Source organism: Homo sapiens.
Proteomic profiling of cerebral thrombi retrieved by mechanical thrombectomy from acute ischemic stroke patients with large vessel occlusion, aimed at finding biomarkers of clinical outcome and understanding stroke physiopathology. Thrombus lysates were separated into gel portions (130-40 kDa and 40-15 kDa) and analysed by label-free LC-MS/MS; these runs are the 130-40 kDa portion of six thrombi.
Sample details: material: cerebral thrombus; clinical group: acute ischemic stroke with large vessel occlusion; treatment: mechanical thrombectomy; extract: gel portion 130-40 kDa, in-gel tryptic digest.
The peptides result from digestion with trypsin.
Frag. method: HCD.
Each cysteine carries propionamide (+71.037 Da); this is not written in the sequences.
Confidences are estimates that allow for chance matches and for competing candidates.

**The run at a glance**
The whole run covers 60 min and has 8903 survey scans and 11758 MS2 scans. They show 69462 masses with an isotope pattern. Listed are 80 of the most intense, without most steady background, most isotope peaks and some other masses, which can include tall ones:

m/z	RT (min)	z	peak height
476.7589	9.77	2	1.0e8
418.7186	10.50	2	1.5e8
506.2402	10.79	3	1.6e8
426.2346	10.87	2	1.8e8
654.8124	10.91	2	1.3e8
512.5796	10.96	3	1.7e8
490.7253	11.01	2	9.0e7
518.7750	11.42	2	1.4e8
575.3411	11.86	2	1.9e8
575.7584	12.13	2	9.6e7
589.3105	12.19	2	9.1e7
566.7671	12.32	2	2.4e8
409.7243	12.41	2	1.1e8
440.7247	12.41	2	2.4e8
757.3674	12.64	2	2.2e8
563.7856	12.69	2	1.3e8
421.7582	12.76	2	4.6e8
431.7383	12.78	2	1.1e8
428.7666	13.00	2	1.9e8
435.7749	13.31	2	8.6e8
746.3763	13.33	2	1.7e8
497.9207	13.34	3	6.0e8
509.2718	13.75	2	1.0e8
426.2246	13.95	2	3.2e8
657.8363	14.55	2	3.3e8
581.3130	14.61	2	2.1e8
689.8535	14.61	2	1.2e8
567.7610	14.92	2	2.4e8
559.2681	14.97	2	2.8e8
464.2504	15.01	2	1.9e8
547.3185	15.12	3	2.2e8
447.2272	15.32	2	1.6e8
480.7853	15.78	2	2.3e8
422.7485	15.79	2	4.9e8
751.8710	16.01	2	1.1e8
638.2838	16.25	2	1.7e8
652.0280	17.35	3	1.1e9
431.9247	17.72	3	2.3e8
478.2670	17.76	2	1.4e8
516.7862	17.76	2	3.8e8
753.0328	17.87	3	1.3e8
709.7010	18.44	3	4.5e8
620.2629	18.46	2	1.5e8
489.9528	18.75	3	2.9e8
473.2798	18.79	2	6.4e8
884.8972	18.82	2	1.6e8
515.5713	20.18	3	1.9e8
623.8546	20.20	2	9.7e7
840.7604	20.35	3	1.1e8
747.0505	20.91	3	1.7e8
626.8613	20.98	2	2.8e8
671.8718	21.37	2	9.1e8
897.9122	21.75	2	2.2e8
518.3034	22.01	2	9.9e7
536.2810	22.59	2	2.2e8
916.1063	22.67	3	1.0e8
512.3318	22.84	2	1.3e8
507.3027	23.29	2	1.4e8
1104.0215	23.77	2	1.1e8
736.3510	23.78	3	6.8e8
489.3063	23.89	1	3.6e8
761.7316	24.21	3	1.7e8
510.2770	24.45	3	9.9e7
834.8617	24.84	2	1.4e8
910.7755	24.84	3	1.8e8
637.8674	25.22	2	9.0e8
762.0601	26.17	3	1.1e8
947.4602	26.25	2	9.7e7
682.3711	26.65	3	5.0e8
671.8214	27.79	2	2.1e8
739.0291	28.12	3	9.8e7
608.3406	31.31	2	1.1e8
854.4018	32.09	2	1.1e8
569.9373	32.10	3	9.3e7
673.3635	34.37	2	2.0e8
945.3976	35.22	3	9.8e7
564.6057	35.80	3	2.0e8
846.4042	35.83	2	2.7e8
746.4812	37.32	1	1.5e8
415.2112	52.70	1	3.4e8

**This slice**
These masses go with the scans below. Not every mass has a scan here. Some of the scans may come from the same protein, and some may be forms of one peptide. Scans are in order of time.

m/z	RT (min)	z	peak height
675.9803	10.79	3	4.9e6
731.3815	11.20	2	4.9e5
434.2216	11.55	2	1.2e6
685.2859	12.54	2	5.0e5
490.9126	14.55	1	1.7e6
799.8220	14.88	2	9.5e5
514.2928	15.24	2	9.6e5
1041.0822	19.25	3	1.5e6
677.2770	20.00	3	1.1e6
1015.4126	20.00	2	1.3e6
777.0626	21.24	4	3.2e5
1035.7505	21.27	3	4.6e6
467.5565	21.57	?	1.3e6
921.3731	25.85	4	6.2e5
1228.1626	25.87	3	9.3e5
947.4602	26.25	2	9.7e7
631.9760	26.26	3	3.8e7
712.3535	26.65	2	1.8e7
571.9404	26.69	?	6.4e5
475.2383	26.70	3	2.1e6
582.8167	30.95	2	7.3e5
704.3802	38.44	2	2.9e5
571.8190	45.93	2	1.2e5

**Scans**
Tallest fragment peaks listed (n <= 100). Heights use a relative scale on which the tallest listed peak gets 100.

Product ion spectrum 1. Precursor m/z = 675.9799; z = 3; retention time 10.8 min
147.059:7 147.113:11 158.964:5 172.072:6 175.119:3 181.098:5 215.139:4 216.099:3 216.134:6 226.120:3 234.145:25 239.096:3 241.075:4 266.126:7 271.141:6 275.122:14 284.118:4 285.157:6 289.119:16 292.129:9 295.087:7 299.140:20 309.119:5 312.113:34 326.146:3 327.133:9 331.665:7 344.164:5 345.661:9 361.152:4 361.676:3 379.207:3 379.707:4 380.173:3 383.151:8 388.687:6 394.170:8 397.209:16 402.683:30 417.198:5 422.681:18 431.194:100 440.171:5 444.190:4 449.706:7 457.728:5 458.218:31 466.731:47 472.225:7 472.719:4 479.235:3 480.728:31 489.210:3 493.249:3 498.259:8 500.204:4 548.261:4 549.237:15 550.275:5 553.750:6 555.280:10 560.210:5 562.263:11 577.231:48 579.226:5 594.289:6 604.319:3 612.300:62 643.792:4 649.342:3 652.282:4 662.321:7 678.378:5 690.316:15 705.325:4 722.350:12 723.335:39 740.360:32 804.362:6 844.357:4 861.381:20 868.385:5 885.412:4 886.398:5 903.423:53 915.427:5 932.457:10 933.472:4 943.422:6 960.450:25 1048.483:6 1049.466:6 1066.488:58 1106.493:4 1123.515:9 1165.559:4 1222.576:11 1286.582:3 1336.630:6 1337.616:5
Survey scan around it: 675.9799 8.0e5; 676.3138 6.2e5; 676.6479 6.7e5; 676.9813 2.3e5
Assignments:
y1 +K	147.113
y2 +S	234.145
y3 +Y	397.209
y4 +T	498.259
y5 +G	555.280
y6 +G	612.300
y7 +Q	740.360
y8 +Y	903.423
y9 +Y	1066.488
y10 +V	1165.559
y11 +G	1222.576
y12 +N	1336.630
b2 +CH	312.113
b3 +A	383.151
b4 +G	440.171
b5 +H	577.231
b5++	289.119
b6 +L	690.316
b6++	345.661
b7 +N	804.362
b7++	402.683
b8 +G	861.381
b8++	431.194
b9 +V	960.450
b9++	480.728
b10 +Y	1123.515
b10++	562.263
b11 +Y	1286.582
b11++	643.792
y2-H2O	216.134
y6-H2O	594.289
y7-H2O	722.350
y7-NH3	723.335
y7-H2O++	361.676
y8-H2O	885.412
y8-NH3	886.398
y9-H2O	1048.483
y9-NH3	1049.466
b7-NH3++	394.170
b8-NH3	844.357
b8-NH3++	422.681
b9-NH3	943.422
b10-NH3	1106.493
b10-NH3++	553.750
a1	147.059
a2	284.118
a5	549.237
a6	662.321
a9	932.457
internal-NG	172.072
internal-GGT	216.099
internal-HAG	266.126
internal-NGV	271.141
internal-LNG	285.157
internal-YQ	292.129
internal-YY-CO	299.140
internal-YY	327.133
internal-AGHL	379.207
Best match: CHAGHLNGVYYQGGTYSK
Est. probability: 99%
From: Fibrinogen gamma chain (FGG, P02679)

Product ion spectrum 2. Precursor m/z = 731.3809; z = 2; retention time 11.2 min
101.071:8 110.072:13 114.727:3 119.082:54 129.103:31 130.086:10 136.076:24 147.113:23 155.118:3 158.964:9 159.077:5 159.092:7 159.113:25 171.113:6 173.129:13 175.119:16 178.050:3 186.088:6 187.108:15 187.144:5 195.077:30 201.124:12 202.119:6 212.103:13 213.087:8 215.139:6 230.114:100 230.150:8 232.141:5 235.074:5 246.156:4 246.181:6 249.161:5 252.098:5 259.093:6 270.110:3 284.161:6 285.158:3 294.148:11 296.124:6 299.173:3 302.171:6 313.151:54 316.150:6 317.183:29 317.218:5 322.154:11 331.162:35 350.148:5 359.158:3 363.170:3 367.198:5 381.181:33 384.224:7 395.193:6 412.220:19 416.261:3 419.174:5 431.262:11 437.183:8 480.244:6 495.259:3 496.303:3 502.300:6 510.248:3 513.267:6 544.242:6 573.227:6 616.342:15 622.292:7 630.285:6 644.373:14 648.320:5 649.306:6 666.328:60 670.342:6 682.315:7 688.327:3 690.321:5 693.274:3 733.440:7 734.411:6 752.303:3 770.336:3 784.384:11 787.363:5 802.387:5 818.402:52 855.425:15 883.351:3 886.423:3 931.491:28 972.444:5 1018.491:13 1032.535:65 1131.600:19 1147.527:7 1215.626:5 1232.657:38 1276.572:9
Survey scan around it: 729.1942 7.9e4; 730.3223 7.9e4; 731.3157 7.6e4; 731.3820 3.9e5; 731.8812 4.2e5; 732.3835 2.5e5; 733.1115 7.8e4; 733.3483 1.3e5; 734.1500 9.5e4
Assignments:
y1 +K	147.113
y2 +V	246.181
y3 +A	317.218
y4 +N	431.262
y5 +A	502.300
y6 +N	616.342
y8 +SD	818.402
y9 +I	931.491
y10 +T	1032.535
y11 +V	1131.600
y12 +T	1232.657
b2 +TQ	230.114
b3 +T	331.162
y1-H2O	129.103
y1-NH3	130.086
y12-NH3	1215.626
b2-H2O	212.103
b2-NH3	213.087
b3-H2O	313.151
b4-H2O	412.220
b5-H2O	513.267
a2	202.119
internal-AV	171.113
internal-TV-CO	173.129
internal-NA	186.088
internal-TI-CO	187.144
internal-TV	201.124
internal-TI	215.139
internal-TVT-H2O	284.161
internal-NAV	285.158
internal-TVT	302.171
internal-ISD	316.150
imm. Q	101.071
Best match: TQTVTISDNANAVK
Est. probability: 99%
From: Protein 4.1 (EPB41, P11171)

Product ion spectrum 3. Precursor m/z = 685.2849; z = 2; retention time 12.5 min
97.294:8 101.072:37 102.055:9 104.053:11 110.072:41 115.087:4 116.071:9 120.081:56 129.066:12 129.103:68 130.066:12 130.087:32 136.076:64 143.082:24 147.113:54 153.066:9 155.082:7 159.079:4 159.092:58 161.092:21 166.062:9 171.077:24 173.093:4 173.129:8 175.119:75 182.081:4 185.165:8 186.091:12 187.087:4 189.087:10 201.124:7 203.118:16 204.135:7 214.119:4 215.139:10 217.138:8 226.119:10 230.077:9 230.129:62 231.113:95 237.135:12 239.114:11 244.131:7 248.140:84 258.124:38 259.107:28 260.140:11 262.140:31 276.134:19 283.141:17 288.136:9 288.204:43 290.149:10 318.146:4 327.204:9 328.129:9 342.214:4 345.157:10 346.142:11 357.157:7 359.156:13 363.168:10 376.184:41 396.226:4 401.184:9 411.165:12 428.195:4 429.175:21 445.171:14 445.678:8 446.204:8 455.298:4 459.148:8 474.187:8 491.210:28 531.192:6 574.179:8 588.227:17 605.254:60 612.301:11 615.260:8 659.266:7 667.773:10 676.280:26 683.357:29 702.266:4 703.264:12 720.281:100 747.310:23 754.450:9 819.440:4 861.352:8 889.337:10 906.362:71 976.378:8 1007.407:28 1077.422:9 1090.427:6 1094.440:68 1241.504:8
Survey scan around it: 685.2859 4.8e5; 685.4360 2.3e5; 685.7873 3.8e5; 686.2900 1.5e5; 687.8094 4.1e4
Assignments:
y1 +K	147.113
y2 +D	262.140
y3 +N	376.184
y4 +D	491.210
y5 +N	605.254
y6 +D	720.281
y7 +W	906.362
y8 +T	1007.407
y9 +S	1094.440
y10 +F	1241.504
b2 +QF	276.134
b3 +S	363.168
y1-H2O	129.103
y1-NH3	130.087
y2-H2O	244.131
y3-NH3	359.156
y4-NH3	474.187
y5-NH3	588.227
y6-H2O	702.266
y7-NH3	889.337
y7-NH3++	445.171
y9-NH3	1077.422
b2-H2O	258.124
b2-NH3	259.107
b3-H2O	345.157
b3-NH3	346.142
b4-H2O	446.204
b6-H2O	747.310
b7-H2O	861.352
b8-H2O	976.378
b9-H2O	1090.427
a1	101.072
a2	248.140
p-H2O++	676.280
internal-ST-CO	161.092
internal-ST-H2O	171.077
internal-ST	189.087
internal-DN	230.077
internal-TW-CO	260.140
internal-TW	288.136
internal-DNDN	459.148
imm. F	120.081
imm. W	159.092
Best match: QFSTWDNDNDK
Est. probability: 99%
From: Fibrinogen gamma chain (FGG, P02679)

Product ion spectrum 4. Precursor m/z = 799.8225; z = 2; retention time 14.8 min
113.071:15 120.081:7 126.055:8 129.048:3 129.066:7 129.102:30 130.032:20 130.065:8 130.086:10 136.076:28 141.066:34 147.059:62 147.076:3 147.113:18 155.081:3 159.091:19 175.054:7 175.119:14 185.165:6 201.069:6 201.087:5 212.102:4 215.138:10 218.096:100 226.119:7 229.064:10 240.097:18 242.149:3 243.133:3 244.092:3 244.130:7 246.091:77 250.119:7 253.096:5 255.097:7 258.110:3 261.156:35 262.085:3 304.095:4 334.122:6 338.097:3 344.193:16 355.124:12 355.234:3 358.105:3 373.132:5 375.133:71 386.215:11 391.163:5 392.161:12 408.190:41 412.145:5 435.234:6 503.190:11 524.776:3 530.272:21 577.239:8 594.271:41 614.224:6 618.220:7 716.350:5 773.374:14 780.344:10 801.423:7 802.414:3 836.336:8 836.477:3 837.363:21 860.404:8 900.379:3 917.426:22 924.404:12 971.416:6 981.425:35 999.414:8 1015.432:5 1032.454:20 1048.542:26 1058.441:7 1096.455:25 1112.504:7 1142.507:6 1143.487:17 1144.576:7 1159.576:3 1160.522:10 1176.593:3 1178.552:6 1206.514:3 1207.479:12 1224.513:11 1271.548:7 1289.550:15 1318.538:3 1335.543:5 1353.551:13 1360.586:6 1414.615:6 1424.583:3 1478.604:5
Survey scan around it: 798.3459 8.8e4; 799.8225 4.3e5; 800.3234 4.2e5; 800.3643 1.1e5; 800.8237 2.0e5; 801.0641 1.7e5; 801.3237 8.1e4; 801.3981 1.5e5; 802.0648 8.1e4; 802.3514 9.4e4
Assignments:
y1 +K	147.113
y2 +N	261.156
y3 +M[Oxidation]	408.190
y4 +W	594.271
y5 +W	780.344
y6 +G	837.363
y7 +S	924.404
y8 +G	981.425
y9 +D	1096.455
y10 +Q	1224.513
y11 +E	1353.551
y12 +A	1424.583
b2 +CA	246.091
b3 +E	375.133
b4 +Q	503.190
b5 +D	618.220
y1-H2O	129.102
y1-NH3	130.086
y2-NH3	244.130
y3-CH4SO	344.193
y3-NH3	391.163
y4-CH4SO	530.272
y4-NH3	577.239
y5-CH4SO	716.350
y6-CH4SO	773.374
y7-CH4SO	860.404
y8-CH4SO	917.426
y9-CH4SO	1032.454
y10-NH3	1207.479
y11-CH4SO	1289.550
y11-H2O	1335.543
y12-CH4SO	1360.586
a1	147.059
a2	218.096
internal-AE	201.087
internal-EQ-H2O	240.097
internal-QD	244.092
internal-EQ	258.110
internal-M[Oxidation]N	262.085
internal-WM[Oxidation]	334.122
internal-EQD-H2O	355.124
internal-EQD	373.132
imm. W	159.091
Best match: CAEQDGSGWWM[Oxidation]NK
Est. probability: 99%
From: Fibrinogen gamma chain (FGG, P02679)

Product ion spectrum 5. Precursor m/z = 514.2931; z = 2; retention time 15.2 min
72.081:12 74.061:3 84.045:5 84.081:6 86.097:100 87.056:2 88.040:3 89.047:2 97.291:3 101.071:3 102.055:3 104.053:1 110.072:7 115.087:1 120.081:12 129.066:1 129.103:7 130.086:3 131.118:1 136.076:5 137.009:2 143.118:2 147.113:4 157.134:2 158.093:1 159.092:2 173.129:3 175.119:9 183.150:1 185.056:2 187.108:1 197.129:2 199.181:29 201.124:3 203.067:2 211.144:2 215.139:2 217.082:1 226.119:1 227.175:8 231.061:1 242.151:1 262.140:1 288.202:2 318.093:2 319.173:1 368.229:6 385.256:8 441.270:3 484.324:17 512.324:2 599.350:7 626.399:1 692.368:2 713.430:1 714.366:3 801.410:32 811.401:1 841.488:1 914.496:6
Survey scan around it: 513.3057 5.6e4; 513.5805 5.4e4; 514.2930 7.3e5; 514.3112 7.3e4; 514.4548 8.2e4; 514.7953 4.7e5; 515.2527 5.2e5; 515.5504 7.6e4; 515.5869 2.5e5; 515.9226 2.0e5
Assignments:
y1 +R	175.119
y2 +I	288.202
y3 +P	385.256
y4 +V	484.324
y5 +D	599.350
y7 +SD	801.410
y8 +L	914.496
b2 +IL	227.175
y1-NH3	158.093
y3-NH3	368.229
a2	199.181
internal-LS-CO	173.129
internal-PI-CO	183.150
internal-SD-H2O	185.056
internal-VP	197.129
internal-LS	201.124
internal-SD	203.067
internal-PI	211.144
internal-DD	231.061
internal-SDD	318.093
imm. V	72.081
imm. L/I	86.097
imm. D	88.040
Best match: ILSDDVPIR
Est. probability: 99%
From: UV excision repair protein RAD23 homolog A (RAD23A, P54725)

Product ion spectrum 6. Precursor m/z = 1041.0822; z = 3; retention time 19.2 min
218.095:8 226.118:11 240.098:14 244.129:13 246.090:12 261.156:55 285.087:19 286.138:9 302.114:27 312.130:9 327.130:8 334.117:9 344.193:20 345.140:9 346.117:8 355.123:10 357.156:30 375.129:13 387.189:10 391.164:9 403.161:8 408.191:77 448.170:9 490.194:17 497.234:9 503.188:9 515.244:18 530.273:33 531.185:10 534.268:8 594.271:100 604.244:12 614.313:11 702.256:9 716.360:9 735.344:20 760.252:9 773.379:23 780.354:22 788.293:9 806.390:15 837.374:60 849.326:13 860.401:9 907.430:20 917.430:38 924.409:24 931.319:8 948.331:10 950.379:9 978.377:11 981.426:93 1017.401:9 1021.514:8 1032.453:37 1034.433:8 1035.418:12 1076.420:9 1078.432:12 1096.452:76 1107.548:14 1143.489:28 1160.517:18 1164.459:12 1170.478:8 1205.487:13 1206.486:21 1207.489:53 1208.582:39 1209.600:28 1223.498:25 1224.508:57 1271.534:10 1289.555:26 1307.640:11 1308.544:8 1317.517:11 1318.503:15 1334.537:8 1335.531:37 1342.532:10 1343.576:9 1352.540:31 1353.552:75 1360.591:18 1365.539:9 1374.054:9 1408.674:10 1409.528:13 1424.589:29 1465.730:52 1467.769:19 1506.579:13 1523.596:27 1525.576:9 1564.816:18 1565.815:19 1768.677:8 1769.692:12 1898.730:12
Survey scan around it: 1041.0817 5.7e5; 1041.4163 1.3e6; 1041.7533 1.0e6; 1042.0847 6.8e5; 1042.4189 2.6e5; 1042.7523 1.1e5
Compared with scan 4, the neutral mass is about 1522.59 Da heavier. Recurring here: that scan's y5, y6, y7, y8, y9, y10, y11 and y12. Shifted by that mass: that scan's b2 to 1768.677 (b15 here).
Assignments:
y2 +NK	261.156
y3 +M[Oxidation]	408.191
y4 +W	594.271
y5 +W	780.354
y6 +G	837.374
y7 +S	924.409
y8 +G	981.426
y9 +D	1096.452
y10 +Q	1224.508
y11 +E	1353.552
y12 +A	1424.589
y15 +GNC	1769.692
y16 +E	1898.730
y23++	1374.054
b4	490.194
b5 +N	604.244
b8 +DND	948.331
b9 +K	1076.420
b10 +F	1223.498
b11 +E	1352.540
b13 +GN	1523.596
b14++ +C	849.326
b15 +A	1768.677
y2-NH3	244.129
y3-CH4SO	344.193
y3-NH3	391.164
y4-CH4SO	530.273
y7-CH4SO	860.401
y8-CH4SO	917.430
y9-CH4SO	1032.453
y9-H2O	1078.432
y10-CH4SO	1160.517
y10-NH3	1207.489
y11-CH4SO	1289.555
y12-CH4SO	1360.591
y23-NH3++	1365.539
b3-H2O	357.156
b10-H2O	1205.487
b11-H2O	1334.537
b13-NH3	1506.579
p-NH3+++	1035.418
internal-CA-CO	218.095
internal-CA	246.090
internal-WD	302.114
internal-GNC	346.117
internal-TWD	403.161
internal-CAEQ	503.188
internal-WDND	531.185
Best match: STWDNDNDKFEGNCAEQDGSGWWM[Oxidation]NK
Est. probability: 99%
From: Fibrinogen gamma chain (FGG, P02679)

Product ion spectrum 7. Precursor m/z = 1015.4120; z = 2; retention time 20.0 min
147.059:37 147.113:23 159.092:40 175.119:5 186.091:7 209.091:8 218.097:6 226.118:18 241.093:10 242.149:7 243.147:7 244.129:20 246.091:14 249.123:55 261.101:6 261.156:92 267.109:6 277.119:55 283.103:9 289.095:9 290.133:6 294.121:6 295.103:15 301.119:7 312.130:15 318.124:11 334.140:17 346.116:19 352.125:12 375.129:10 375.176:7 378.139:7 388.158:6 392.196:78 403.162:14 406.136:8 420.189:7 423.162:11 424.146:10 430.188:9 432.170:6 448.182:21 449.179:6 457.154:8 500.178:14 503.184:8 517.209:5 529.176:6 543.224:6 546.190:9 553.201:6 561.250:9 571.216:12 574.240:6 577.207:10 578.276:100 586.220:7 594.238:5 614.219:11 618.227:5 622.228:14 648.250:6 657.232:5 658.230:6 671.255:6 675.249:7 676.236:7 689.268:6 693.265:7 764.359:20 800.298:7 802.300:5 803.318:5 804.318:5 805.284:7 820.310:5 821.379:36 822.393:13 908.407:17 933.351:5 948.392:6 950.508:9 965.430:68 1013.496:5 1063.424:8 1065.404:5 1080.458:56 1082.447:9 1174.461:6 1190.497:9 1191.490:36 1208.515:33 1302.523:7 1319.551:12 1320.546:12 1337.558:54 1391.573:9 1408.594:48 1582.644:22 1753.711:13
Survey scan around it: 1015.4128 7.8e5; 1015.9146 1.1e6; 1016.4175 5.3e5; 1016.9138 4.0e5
Assignments:
y1 +K	147.113
y2 +N	261.156
y3 +M	392.196
y4 +W	578.276
y5 +W	764.359
y6 +G	821.379
y7 +S	908.407
y8 +G	965.430
y9 +D	1080.458
y10 +Q	1208.515
y11 +E	1337.558
y12 +A	1408.594
y13 +C	1582.644
y15 +GN	1753.711
b2 +FE	277.119
b3 +G	334.140
b4 +N	448.182
b5 +C	622.228
b6 +A	693.265
b9 +EQD	1065.404
y2-H2O	243.147
y2-NH3	244.129
y4-NH3	561.250
y9-NH3	1063.424
y10-H2O	1190.497
y10-NH3	1191.490
y11-H2O	1319.551
y12-NH3	1391.573
b6-H2O	675.249
b6-NH3	676.236
b7-NH3	805.284
a2	249.123
a4	420.189
a5	594.238
internal-CA-CO	218.097
internal-CA	246.091
internal-NC-CO	261.101
internal-NC	289.095
internal-GNC	346.116
internal-GSGW	388.158
internal-GWW	430.188
internal-WMN	432.170
imm. W	159.092
y11-H2O iso1	1320.546
Best match: FEGNCAEQDGSGWWMNK
Est. probability: 99%
From: Fibrinogen gamma chain (FGG, P02679)

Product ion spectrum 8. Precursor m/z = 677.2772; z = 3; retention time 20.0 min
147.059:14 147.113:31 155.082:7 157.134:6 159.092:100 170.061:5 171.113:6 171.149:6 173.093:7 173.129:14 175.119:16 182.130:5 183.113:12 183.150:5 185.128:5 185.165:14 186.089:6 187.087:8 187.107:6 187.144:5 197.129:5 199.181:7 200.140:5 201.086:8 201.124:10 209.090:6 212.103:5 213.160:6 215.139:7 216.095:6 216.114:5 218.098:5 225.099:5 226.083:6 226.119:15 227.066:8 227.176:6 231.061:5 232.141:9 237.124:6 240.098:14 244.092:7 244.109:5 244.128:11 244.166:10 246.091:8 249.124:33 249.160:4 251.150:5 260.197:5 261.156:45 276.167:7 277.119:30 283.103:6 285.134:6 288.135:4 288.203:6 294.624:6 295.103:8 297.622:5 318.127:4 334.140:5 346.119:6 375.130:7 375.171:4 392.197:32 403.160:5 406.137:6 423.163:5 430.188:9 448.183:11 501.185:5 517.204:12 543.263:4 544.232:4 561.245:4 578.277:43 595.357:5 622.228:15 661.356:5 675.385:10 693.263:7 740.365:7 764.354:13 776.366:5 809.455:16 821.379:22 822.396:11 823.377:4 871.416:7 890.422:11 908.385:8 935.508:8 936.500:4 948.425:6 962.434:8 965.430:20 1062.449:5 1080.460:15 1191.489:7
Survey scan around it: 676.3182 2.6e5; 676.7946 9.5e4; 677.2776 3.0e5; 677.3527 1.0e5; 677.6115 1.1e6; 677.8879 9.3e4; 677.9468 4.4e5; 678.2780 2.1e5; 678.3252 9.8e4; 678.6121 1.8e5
Same neutral mass as scan 7, in a different charge state and at about the same time. Shared peaks include that scan's y1, y2, y3, y4, y5, y6, y8 and y9.
Assignments:
y1 +K	147.113
y2 +N	261.156
y3 +M	392.197
y4 +W	578.277
y5 +W	764.354
y6 +G	821.379
y8 +GS	965.430
y9 +D	1080.460
b2 +FE	277.119
b3 +G	334.140
b4 +N	448.183
b5 +C	622.228
b6 +A	693.263
y2-NH3	244.128
y3-NH3	375.171
y4-NH3	561.245
y9-H2O	1062.449
y10-NH3	1191.489
a2	249.124
internal-AE-CO	173.093
internal-AE	201.086
internal-GW-CO	216.114
internal-CA-CO	218.098
internal-QD	244.092
internal-GW	244.109
internal-CA	246.091
internal-WM	318.127
internal-GNC	346.119
internal-GWW	430.188
imm. W	159.092
Best match: FEGNCAEQDGSGWWMNK
Est. probability: 99%
From: Fibrinogen gamma chain (FGG, P02679)

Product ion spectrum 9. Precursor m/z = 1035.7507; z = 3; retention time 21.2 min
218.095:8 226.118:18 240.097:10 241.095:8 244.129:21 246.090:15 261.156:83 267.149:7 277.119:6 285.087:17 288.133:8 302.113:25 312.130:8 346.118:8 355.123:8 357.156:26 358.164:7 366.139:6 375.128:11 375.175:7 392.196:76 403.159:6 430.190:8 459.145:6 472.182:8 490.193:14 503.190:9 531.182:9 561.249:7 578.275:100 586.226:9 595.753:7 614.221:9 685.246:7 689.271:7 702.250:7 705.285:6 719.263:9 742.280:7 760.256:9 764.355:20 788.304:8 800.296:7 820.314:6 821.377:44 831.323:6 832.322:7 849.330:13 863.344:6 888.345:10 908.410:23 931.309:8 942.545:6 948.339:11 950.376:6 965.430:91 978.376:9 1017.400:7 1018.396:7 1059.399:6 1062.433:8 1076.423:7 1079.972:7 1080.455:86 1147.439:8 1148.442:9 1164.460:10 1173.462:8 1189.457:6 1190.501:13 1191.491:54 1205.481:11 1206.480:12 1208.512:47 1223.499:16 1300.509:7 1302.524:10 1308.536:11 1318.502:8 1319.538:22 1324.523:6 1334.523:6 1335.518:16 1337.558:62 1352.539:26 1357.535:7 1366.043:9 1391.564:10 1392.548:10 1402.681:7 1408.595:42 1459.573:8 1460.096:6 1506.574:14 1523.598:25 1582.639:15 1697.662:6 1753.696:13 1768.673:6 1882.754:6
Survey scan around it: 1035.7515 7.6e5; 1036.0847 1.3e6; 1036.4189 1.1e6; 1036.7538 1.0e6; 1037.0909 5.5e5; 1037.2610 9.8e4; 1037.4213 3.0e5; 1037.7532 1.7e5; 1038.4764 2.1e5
Relative to scan 6, this peptide measures about 15.99 Da lighter. The peaks in common include scan 6's b8, b9, b10, b11, b13, b14++, b15 and y2. Shifted by that mass: that scan's y3 to 392.196, y4 to 578.275, y5 to 764.355, y6 to 821.377, y7 to 908.410.
Assignments:
y2 +NK	261.156
y3 +M	392.196
y4 +W	578.275
y5 +W	764.355
y6 +G	821.377
y7 +S	908.410
y8 +G	965.430
y9 +D	1080.455
y10 +Q	1208.512
y11 +E	1337.558
y12 +A	1408.595
y13 +C	1582.639
y15 +GN	1753.696
y16 +E	1882.754
y22++	1308.536
y23++ +D	1366.043
b4	490.193
b6 +ND	719.263
b8 +ND	948.339
b9 +K	1076.423
b10 +F	1223.499
b11 +E	1352.539
b12++ +G	705.285
b13 +N	1523.598
b14 +C	1697.662
b14++	849.330
b15 +A	1768.673
b23++	1357.535
y2-NH3	244.129
y4-NH3	561.249
y10-H2O	1190.501
y10-NH3	1191.491
y10-H2O++	595.753
y11-H2O	1319.538
b3-H2O	357.156
b4-H2O	472.182
b5-H2O	586.226
b8-NH3	931.309
b9-NH3	1059.399
b10-H2O	1205.481
b10-NH3	1206.480
b11-H2O	1334.523
b11-NH3	1335.518
b13-NH3	1506.574
internal-CA-CO	218.095
internal-CA	246.090
internal-FE	277.119
internal-TW	288.133
internal-WD	302.113
internal-GNC	346.118
internal-TWD	403.159
internal-GWW	430.190
internal-DNDN	459.145
internal-CAEQ	503.190
internal-WDND	531.182
Best match: STWDNDNDKFEGNCAEQDGSGWWMNK
Est. probability: 99%
From: Fibrinogen gamma chain (FGG, P02679)

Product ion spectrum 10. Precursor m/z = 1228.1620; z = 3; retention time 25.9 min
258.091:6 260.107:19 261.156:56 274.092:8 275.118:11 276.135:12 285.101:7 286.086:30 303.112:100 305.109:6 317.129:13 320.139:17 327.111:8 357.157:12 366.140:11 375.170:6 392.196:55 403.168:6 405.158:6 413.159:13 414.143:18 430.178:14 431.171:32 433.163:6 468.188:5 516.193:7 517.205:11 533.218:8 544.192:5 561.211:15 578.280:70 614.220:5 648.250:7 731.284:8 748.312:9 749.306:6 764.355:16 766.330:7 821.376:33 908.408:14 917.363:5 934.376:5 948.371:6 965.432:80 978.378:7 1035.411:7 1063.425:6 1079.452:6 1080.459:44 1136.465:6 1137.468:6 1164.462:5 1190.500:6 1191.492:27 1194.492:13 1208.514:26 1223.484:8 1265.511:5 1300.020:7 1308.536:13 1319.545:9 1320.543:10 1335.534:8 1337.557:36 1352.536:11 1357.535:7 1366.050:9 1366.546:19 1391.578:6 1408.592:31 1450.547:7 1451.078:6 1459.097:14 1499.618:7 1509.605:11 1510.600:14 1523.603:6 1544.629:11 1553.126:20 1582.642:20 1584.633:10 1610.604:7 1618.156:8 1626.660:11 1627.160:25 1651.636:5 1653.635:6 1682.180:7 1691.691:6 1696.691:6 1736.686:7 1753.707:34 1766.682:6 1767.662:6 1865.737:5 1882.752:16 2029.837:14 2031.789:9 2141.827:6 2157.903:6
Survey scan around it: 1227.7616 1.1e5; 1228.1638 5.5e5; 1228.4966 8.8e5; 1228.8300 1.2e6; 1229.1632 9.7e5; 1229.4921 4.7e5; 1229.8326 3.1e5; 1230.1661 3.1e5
Against scan 9, this peptide measures about 577.23 Da heavier. The peaks in common include scan 9's y10, y11, y12, y13, y15, y16, y22++ and y23++.
Assignments:
y2 +NK	261.156
y3 +M	392.196
y4 +W	578.280
y5 +W	764.355
y6 +G	821.376
y7 +S	908.408
y8 +G	965.432
y9 +D	1080.459
y10 +Q	1208.514
y11 +E	1337.557
y12 +A	1408.592
y13 +C	1582.642
y14 +N	1696.691
y15 +G	1753.707
y16 +E	1882.752
y17 +F	2029.837
y18 +K	2157.903
y18++	1079.452
y22++	1308.536
y23++ +D	1366.050
y24++ +W	1459.097
y25++ +T	1509.605
y27++ +FS	1626.660
b3 +NGM	303.112
b4 +Q	431.171
y3-NH3	375.170
y9-NH3	1063.425
y10-H2O	1190.500
y10-NH3	1191.492
y11-H2O	1319.545
y11-NH3	1320.543
y12-NH3	1391.578
y15-NH3	1736.686
y16-NH3	1865.737
y22-NH3++	1300.020
y23-NH3++	1357.535
y27-NH3++	1618.156
y28-NH3++	1682.180
b3-H2O	285.101
b3-NH3	286.086
b4-H2O	413.159
b4-NH3	414.143
b5-NH3	561.211
b6-NH3	648.250
b7-H2O	748.312
a3	275.118
internal-MQ	260.107
internal-QF	276.135
internal-GMQ	317.129
internal-TWDN	517.205
y23++ iso1	1366.546
y27++ iso1	1627.160
Best match: NGMQFSTWDNDNDKFEGNCAEQDGSGWWMNK
Est. probability: 99%
From: Fibrinogen gamma chain (FGG, P02679)

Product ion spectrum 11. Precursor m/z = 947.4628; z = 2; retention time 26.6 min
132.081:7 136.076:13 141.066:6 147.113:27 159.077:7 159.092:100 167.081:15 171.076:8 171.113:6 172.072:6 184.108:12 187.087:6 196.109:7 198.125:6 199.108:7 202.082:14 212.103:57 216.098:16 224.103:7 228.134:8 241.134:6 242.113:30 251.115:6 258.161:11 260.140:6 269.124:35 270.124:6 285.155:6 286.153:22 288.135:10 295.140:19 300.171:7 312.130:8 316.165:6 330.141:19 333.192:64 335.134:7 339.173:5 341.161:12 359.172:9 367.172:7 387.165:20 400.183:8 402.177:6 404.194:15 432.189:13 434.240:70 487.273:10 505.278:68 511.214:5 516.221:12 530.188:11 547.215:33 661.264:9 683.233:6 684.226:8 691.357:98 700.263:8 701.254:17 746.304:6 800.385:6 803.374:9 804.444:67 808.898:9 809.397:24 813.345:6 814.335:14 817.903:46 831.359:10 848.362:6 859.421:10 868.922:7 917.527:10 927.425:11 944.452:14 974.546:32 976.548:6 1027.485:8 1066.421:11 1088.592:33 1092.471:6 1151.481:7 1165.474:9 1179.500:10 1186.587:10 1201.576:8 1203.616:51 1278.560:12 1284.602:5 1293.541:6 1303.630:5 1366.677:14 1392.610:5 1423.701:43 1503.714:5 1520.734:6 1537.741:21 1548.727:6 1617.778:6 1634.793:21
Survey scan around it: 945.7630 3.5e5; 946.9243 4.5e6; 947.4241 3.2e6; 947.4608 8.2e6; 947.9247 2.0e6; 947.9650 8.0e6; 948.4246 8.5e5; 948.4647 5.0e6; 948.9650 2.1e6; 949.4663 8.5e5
Assignments:
y1 +K	147.113
y2 +W	333.192
y3 +T	434.240
y4 +A	505.278
y5 +W	691.357
y6 +I	804.444
y7 +I	917.527
y8 +G	974.546
y9 +N	1088.592
y10 +D	1203.616
y11 +Y	1366.677
y12 +G	1423.701
y13 +N	1537.741
y14 +P	1634.793
y14++	817.903
b2 +AS	159.077
y2-NH3	316.165
y10-NH3	1186.587
y14-NH3	1617.778
y14-H2O++	808.898
y14-NH3++	809.397
y15-H2O++	859.421
b2-H2O	141.066
b3-H2O	242.113
b6-NH3	511.214
internal-GI	171.113
internal-NG	172.072
internal-PN-CO	184.108
internal-TP	199.108
internal-PN	212.103
internal-TW-CO	260.140
internal-PNG	269.124
internal-TW-H2O	270.124
internal-NGI	285.155
internal-TW	288.135
internal-IW	300.171
internal-NGY	335.134
internal-WAT-H2O	341.161
internal-WAT	359.172
internal-STPN	400.183
internal-PNGY	432.189
internal-PNGYD	547.215
imm. Y	136.076
imm. W	159.092
Best match: ASTPNGYDNGIIWATWK
Est. probability: 99%
From: Fibrinogen gamma chain (FGG, P02679)

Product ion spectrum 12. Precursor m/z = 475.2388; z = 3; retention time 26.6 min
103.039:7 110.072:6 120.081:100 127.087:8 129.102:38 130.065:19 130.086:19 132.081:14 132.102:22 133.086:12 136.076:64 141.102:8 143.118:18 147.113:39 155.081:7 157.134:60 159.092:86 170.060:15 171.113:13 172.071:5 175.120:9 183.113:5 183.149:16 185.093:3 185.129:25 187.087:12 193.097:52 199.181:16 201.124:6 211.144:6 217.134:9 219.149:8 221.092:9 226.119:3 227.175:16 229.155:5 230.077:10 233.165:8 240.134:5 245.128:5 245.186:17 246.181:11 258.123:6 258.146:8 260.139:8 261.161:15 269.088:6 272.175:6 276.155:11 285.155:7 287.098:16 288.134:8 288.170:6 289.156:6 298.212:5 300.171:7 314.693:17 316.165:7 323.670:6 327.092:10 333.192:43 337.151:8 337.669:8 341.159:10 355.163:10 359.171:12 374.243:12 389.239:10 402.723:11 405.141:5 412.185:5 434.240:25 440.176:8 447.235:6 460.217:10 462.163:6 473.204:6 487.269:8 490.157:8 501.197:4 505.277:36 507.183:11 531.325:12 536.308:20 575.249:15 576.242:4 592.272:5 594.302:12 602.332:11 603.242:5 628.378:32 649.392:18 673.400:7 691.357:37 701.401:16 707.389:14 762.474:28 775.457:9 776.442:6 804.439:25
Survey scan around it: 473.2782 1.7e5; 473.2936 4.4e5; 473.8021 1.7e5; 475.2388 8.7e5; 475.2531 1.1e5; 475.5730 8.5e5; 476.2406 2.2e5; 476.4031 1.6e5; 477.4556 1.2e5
Compared with scan 11, this peptide measures about 470.22 Da lighter. Shared peaks include that scan's y1, y2, y3, y4, y5 and y6.
Assignments:
y1 +K	147.113
y2 +W	333.192
y3 +T	434.240
y4 +A	505.277
y5 +W	691.357
y6 +I	804.439
y6++	402.723
b2 +GY	221.092
b5 +DNG	507.183
y1-H2O	129.102
y1-NH3	130.086
y2-NH3	316.165
y4-H2O	487.269
y5-NH3++	337.669
b5-NH3	490.157
b6-NH3	603.242
a2	193.097
internal-NGI	285.155
internal-DNG	287.098
internal-WAT-H2O	341.159
internal-WAT	359.171
imm. Y	136.076
imm. W	159.092
Best match: GYDNGIIWATWK
Est. probability: 99%
From: Fibrinogen gamma chain (FGG, P02679)

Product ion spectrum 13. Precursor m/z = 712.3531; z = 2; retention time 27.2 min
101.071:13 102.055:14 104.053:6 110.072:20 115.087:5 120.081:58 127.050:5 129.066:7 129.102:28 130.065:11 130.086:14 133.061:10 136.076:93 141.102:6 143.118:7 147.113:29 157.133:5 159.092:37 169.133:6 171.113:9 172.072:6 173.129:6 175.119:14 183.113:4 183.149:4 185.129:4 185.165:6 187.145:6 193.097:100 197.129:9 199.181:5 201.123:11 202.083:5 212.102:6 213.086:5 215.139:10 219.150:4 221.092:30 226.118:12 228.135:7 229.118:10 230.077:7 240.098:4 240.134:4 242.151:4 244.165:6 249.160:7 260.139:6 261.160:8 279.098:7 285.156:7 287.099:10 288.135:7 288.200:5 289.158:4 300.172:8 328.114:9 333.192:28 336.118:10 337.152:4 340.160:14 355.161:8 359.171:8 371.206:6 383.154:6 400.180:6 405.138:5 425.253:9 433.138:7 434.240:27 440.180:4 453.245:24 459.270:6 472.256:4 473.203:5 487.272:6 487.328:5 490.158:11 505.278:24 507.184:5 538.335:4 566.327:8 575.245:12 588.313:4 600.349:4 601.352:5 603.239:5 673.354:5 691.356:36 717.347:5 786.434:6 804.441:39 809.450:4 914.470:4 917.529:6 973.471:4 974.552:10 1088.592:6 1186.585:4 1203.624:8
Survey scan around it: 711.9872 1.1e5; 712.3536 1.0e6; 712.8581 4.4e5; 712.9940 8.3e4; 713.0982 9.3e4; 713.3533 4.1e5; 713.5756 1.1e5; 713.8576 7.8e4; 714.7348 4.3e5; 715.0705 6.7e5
Same neutral mass as scan 12, in a different charge state. The peaks in common include scan 12's b2, b5, y1, y2, y3, y4, y5 and y6.
Assignments:
y1 +K	147.113
y2 +W	333.192
y3 +T	434.240
y4 +A	505.278
y5 +W	691.356
y6 +I	804.441
y7 +I	917.529
y7++	459.270
y8 +G	974.552
y9 +N	1088.592
y10 +D	1203.624
b2 +GY	221.092
b3 +D	336.118
b5 +NG	507.184
y1-H2O	129.102
y1-NH3	130.086
y4-H2O	487.272
y6-H2O	786.434
y10-NH3	1186.585
b4-NH3	433.138
b5-NH3	490.158
b6-NH3	603.239
a2	193.097
internal-GI-CO	143.118
internal-GI	171.113
internal-NG	172.072
internal-DN-CO	202.083
internal-DN	230.077
internal-TW-CO	260.139
internal-YD	279.098
internal-NGI	285.156
internal-DNG	287.099
internal-TW	288.135
internal-IW	300.172
internal-WAT	359.171
internal-IWA	371.206
internal-DNGI	400.180
internal-IWAT	472.256
imm. Y	136.076
imm. W	159.092
Best match: GYDNGIIWATWK
Est. probability: 99%
From: Fibrinogen gamma chain (FGG, P02679)

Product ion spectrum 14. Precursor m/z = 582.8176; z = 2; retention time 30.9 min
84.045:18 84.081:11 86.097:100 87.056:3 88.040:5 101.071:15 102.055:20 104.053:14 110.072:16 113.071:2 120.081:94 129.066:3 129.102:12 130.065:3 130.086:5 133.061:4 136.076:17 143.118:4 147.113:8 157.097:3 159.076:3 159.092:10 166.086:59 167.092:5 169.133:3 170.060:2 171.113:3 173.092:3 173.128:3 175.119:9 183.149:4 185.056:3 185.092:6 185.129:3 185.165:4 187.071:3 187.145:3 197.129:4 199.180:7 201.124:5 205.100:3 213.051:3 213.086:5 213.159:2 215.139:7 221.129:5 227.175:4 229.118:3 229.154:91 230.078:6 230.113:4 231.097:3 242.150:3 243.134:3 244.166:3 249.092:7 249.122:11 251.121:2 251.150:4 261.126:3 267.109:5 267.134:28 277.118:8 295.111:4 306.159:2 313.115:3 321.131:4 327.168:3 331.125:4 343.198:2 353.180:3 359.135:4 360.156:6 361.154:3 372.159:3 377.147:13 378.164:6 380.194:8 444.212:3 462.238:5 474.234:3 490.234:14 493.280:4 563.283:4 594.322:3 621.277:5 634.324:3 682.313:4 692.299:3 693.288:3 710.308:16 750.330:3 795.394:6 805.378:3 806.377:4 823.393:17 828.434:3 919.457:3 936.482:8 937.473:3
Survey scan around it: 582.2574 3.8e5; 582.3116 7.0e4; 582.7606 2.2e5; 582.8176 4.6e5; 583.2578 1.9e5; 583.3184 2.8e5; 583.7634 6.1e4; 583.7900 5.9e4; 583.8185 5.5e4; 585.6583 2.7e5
Assignments:
y2 +PL	229.154
b2 +DN	230.078
b3 +T	331.125
b4 +I	444.212
b6 +EH	710.308
b7 +L	823.393
b8 +L	936.482
b2-NH3	213.051
b3-H2O	313.115
b6-H2O	692.299
b6-NH3	693.288
b7-H2O	805.378
b7-NH3	806.377
b8-NH3	919.457
a1	88.040
a6	682.313
a7	795.394
internal-IEH	380.194
internal-IEHL	493.280
imm. E-H2O	84.045
imm. L/I	86.097
imm. N	87.056
imm. E	102.055
imm. H	110.072
Best match: DNTIEHLLPL
Est. probability: 98%
From: Serine/threonine-protein phosphatase 2A 65 kDa regulatory subunit A alpha isoform (PPP2R1A, P30153)

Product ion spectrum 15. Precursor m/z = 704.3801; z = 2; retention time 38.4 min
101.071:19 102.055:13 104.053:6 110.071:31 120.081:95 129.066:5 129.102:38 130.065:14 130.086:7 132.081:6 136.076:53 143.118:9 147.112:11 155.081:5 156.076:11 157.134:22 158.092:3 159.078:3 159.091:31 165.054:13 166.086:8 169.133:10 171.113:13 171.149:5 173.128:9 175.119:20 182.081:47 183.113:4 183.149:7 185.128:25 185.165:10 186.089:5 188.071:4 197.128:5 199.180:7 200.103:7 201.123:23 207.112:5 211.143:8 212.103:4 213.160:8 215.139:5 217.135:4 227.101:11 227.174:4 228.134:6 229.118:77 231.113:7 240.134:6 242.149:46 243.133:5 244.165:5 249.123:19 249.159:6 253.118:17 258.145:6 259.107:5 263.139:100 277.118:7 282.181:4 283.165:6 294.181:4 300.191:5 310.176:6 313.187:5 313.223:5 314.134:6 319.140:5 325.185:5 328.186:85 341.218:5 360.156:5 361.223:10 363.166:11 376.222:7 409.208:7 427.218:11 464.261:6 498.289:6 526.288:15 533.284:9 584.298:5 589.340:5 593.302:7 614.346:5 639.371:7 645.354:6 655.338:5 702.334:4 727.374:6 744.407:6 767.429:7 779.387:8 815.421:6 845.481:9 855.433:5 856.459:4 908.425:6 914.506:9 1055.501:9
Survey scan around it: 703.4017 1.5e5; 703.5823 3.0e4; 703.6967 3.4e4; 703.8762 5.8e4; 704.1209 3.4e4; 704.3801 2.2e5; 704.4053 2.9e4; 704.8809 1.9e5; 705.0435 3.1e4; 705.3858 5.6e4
Assignments:
y1 +Y	182.081
y2 +A	253.118
b2 +AL	185.128
b3 +G	242.149
b8	815.421
b9 +V	914.506
y3-H2O	363.166
a2	157.134
internal-SLV-H2O	282.181
internal-SLV	300.191
internal-IQA	313.187
internal-PES	314.134
internal-VIQ	341.218
internal-PESL	427.218
internal-PESLV	526.288
internal-PESLVI	639.371
imm. Q	101.071
imm. E	102.055
imm. F	120.081
imm. Y	136.076
Best match: ALGFPESLVIQAY
Est. probability: 85%
From: UV excision repair protein RAD23 homolog A (RAD23A, P54725)

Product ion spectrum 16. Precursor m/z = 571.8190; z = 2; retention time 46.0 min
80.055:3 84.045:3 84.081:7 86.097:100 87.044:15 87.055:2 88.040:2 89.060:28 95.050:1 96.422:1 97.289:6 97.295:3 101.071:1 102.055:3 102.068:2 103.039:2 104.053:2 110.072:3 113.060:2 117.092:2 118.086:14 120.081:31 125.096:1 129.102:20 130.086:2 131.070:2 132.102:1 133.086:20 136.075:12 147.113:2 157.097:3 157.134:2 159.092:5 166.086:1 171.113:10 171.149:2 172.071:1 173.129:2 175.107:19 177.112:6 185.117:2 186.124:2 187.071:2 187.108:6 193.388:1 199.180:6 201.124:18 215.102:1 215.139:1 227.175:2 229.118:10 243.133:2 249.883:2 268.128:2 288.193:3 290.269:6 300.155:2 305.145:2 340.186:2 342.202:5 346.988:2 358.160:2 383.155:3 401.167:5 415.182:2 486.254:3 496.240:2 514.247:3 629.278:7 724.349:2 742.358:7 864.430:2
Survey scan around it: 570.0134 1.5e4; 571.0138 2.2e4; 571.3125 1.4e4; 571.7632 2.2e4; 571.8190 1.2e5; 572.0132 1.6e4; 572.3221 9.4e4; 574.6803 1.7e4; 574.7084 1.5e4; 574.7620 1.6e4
Assignments:
y1 +V	118.086
y2 +G	175.107
y3 +L	288.193
b2 +DL	229.118
b3 +E	358.160
b4 +G	415.182
b5 +V	514.247
b6 +D	629.278
b7 +I	742.358
y2-H2O	157.097
b5-H2O	496.240
b7-H2O	724.349
a1	88.040
a2	201.124
a5	486.254
internal-LG	171.113
internal-EG	187.071
internal-VD-CO	187.108
internal-II-CO	199.180
internal-VD	215.102
internal-LE-CO	215.139
internal-II	227.175
internal-LE	243.133
internal-LEG	300.155
internal-DII	342.202
internal-EGVD	401.167
imm. E-H2O	84.045
imm. L/I	86.097
imm. E	102.055
Best match: DLEGVDIILGV
Est. probability: 99%
From: Protein 4.1 (EPB41, P11171)

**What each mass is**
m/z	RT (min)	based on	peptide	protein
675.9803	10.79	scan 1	CHAGHLNGVYYQGGTYSK	FGG
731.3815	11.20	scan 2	TQTVTISDNANAVK	EPB41
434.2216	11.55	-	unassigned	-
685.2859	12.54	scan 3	QFSTWDNDNDK	FGG
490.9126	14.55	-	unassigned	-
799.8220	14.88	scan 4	CAEQDGSGWWM[Oxidation]NK	FGG
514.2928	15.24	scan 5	ILSDDVPIR	RAD23A
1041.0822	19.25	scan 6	STWDNDNDKFEGNCAEQDGSGWWM[Oxidation]NK	FGG
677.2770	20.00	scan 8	FEGNCAEQDGSGWWMNK	FGG
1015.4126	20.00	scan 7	FEGNCAEQDGSGWWMNK	FGG
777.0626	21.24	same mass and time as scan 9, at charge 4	STWDNDNDKFEGNCAEQDGSGWWMNK	FGG
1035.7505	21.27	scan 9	STWDNDNDKFEGNCAEQDGSGWWMNK	FGG
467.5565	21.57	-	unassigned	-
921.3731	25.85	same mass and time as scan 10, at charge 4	NGMQFSTWDNDNDKFEGNCAEQDGSGWWMNK	FGG
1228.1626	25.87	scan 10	NGMQFSTWDNDNDKFEGNCAEQDGSGWWMNK	FGG
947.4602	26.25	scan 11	ASTPNGYDNGIIWATWK	FGG
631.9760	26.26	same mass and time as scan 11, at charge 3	ASTPNGYDNGIIWATWK	FGG
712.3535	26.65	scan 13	GYDNGIIWATWK	FGG
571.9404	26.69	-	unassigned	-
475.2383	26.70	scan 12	GYDNGIIWATWK	FGG
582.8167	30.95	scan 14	DNTIEHLLPL	PPP2R1A
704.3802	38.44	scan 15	ALGFPESLVIQAY	RAD23A
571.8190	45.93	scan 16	DLEGVDIILGV	EPB41

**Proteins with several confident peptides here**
- Scans 1, 3, 4, 6, 7, 8, 9, 10, 11, 12 and 13: 8 peptides of Fibrinogen gamma chain (FGG, P02679). These scans cover residues 334-399 of its 453 residues.
- Scans 2 and 16: 2 peptides of Protein 4.1 (EPB41, P11171). These scans cover residues 405-415 and 734-747 of its 864 residues.
- Scans 5 and 15: 2 peptides of UV excision repair protein RAD23 homolog A (RAD23A, P54725). These scans cover residues 54-62 and 329-341 of its 363 residues.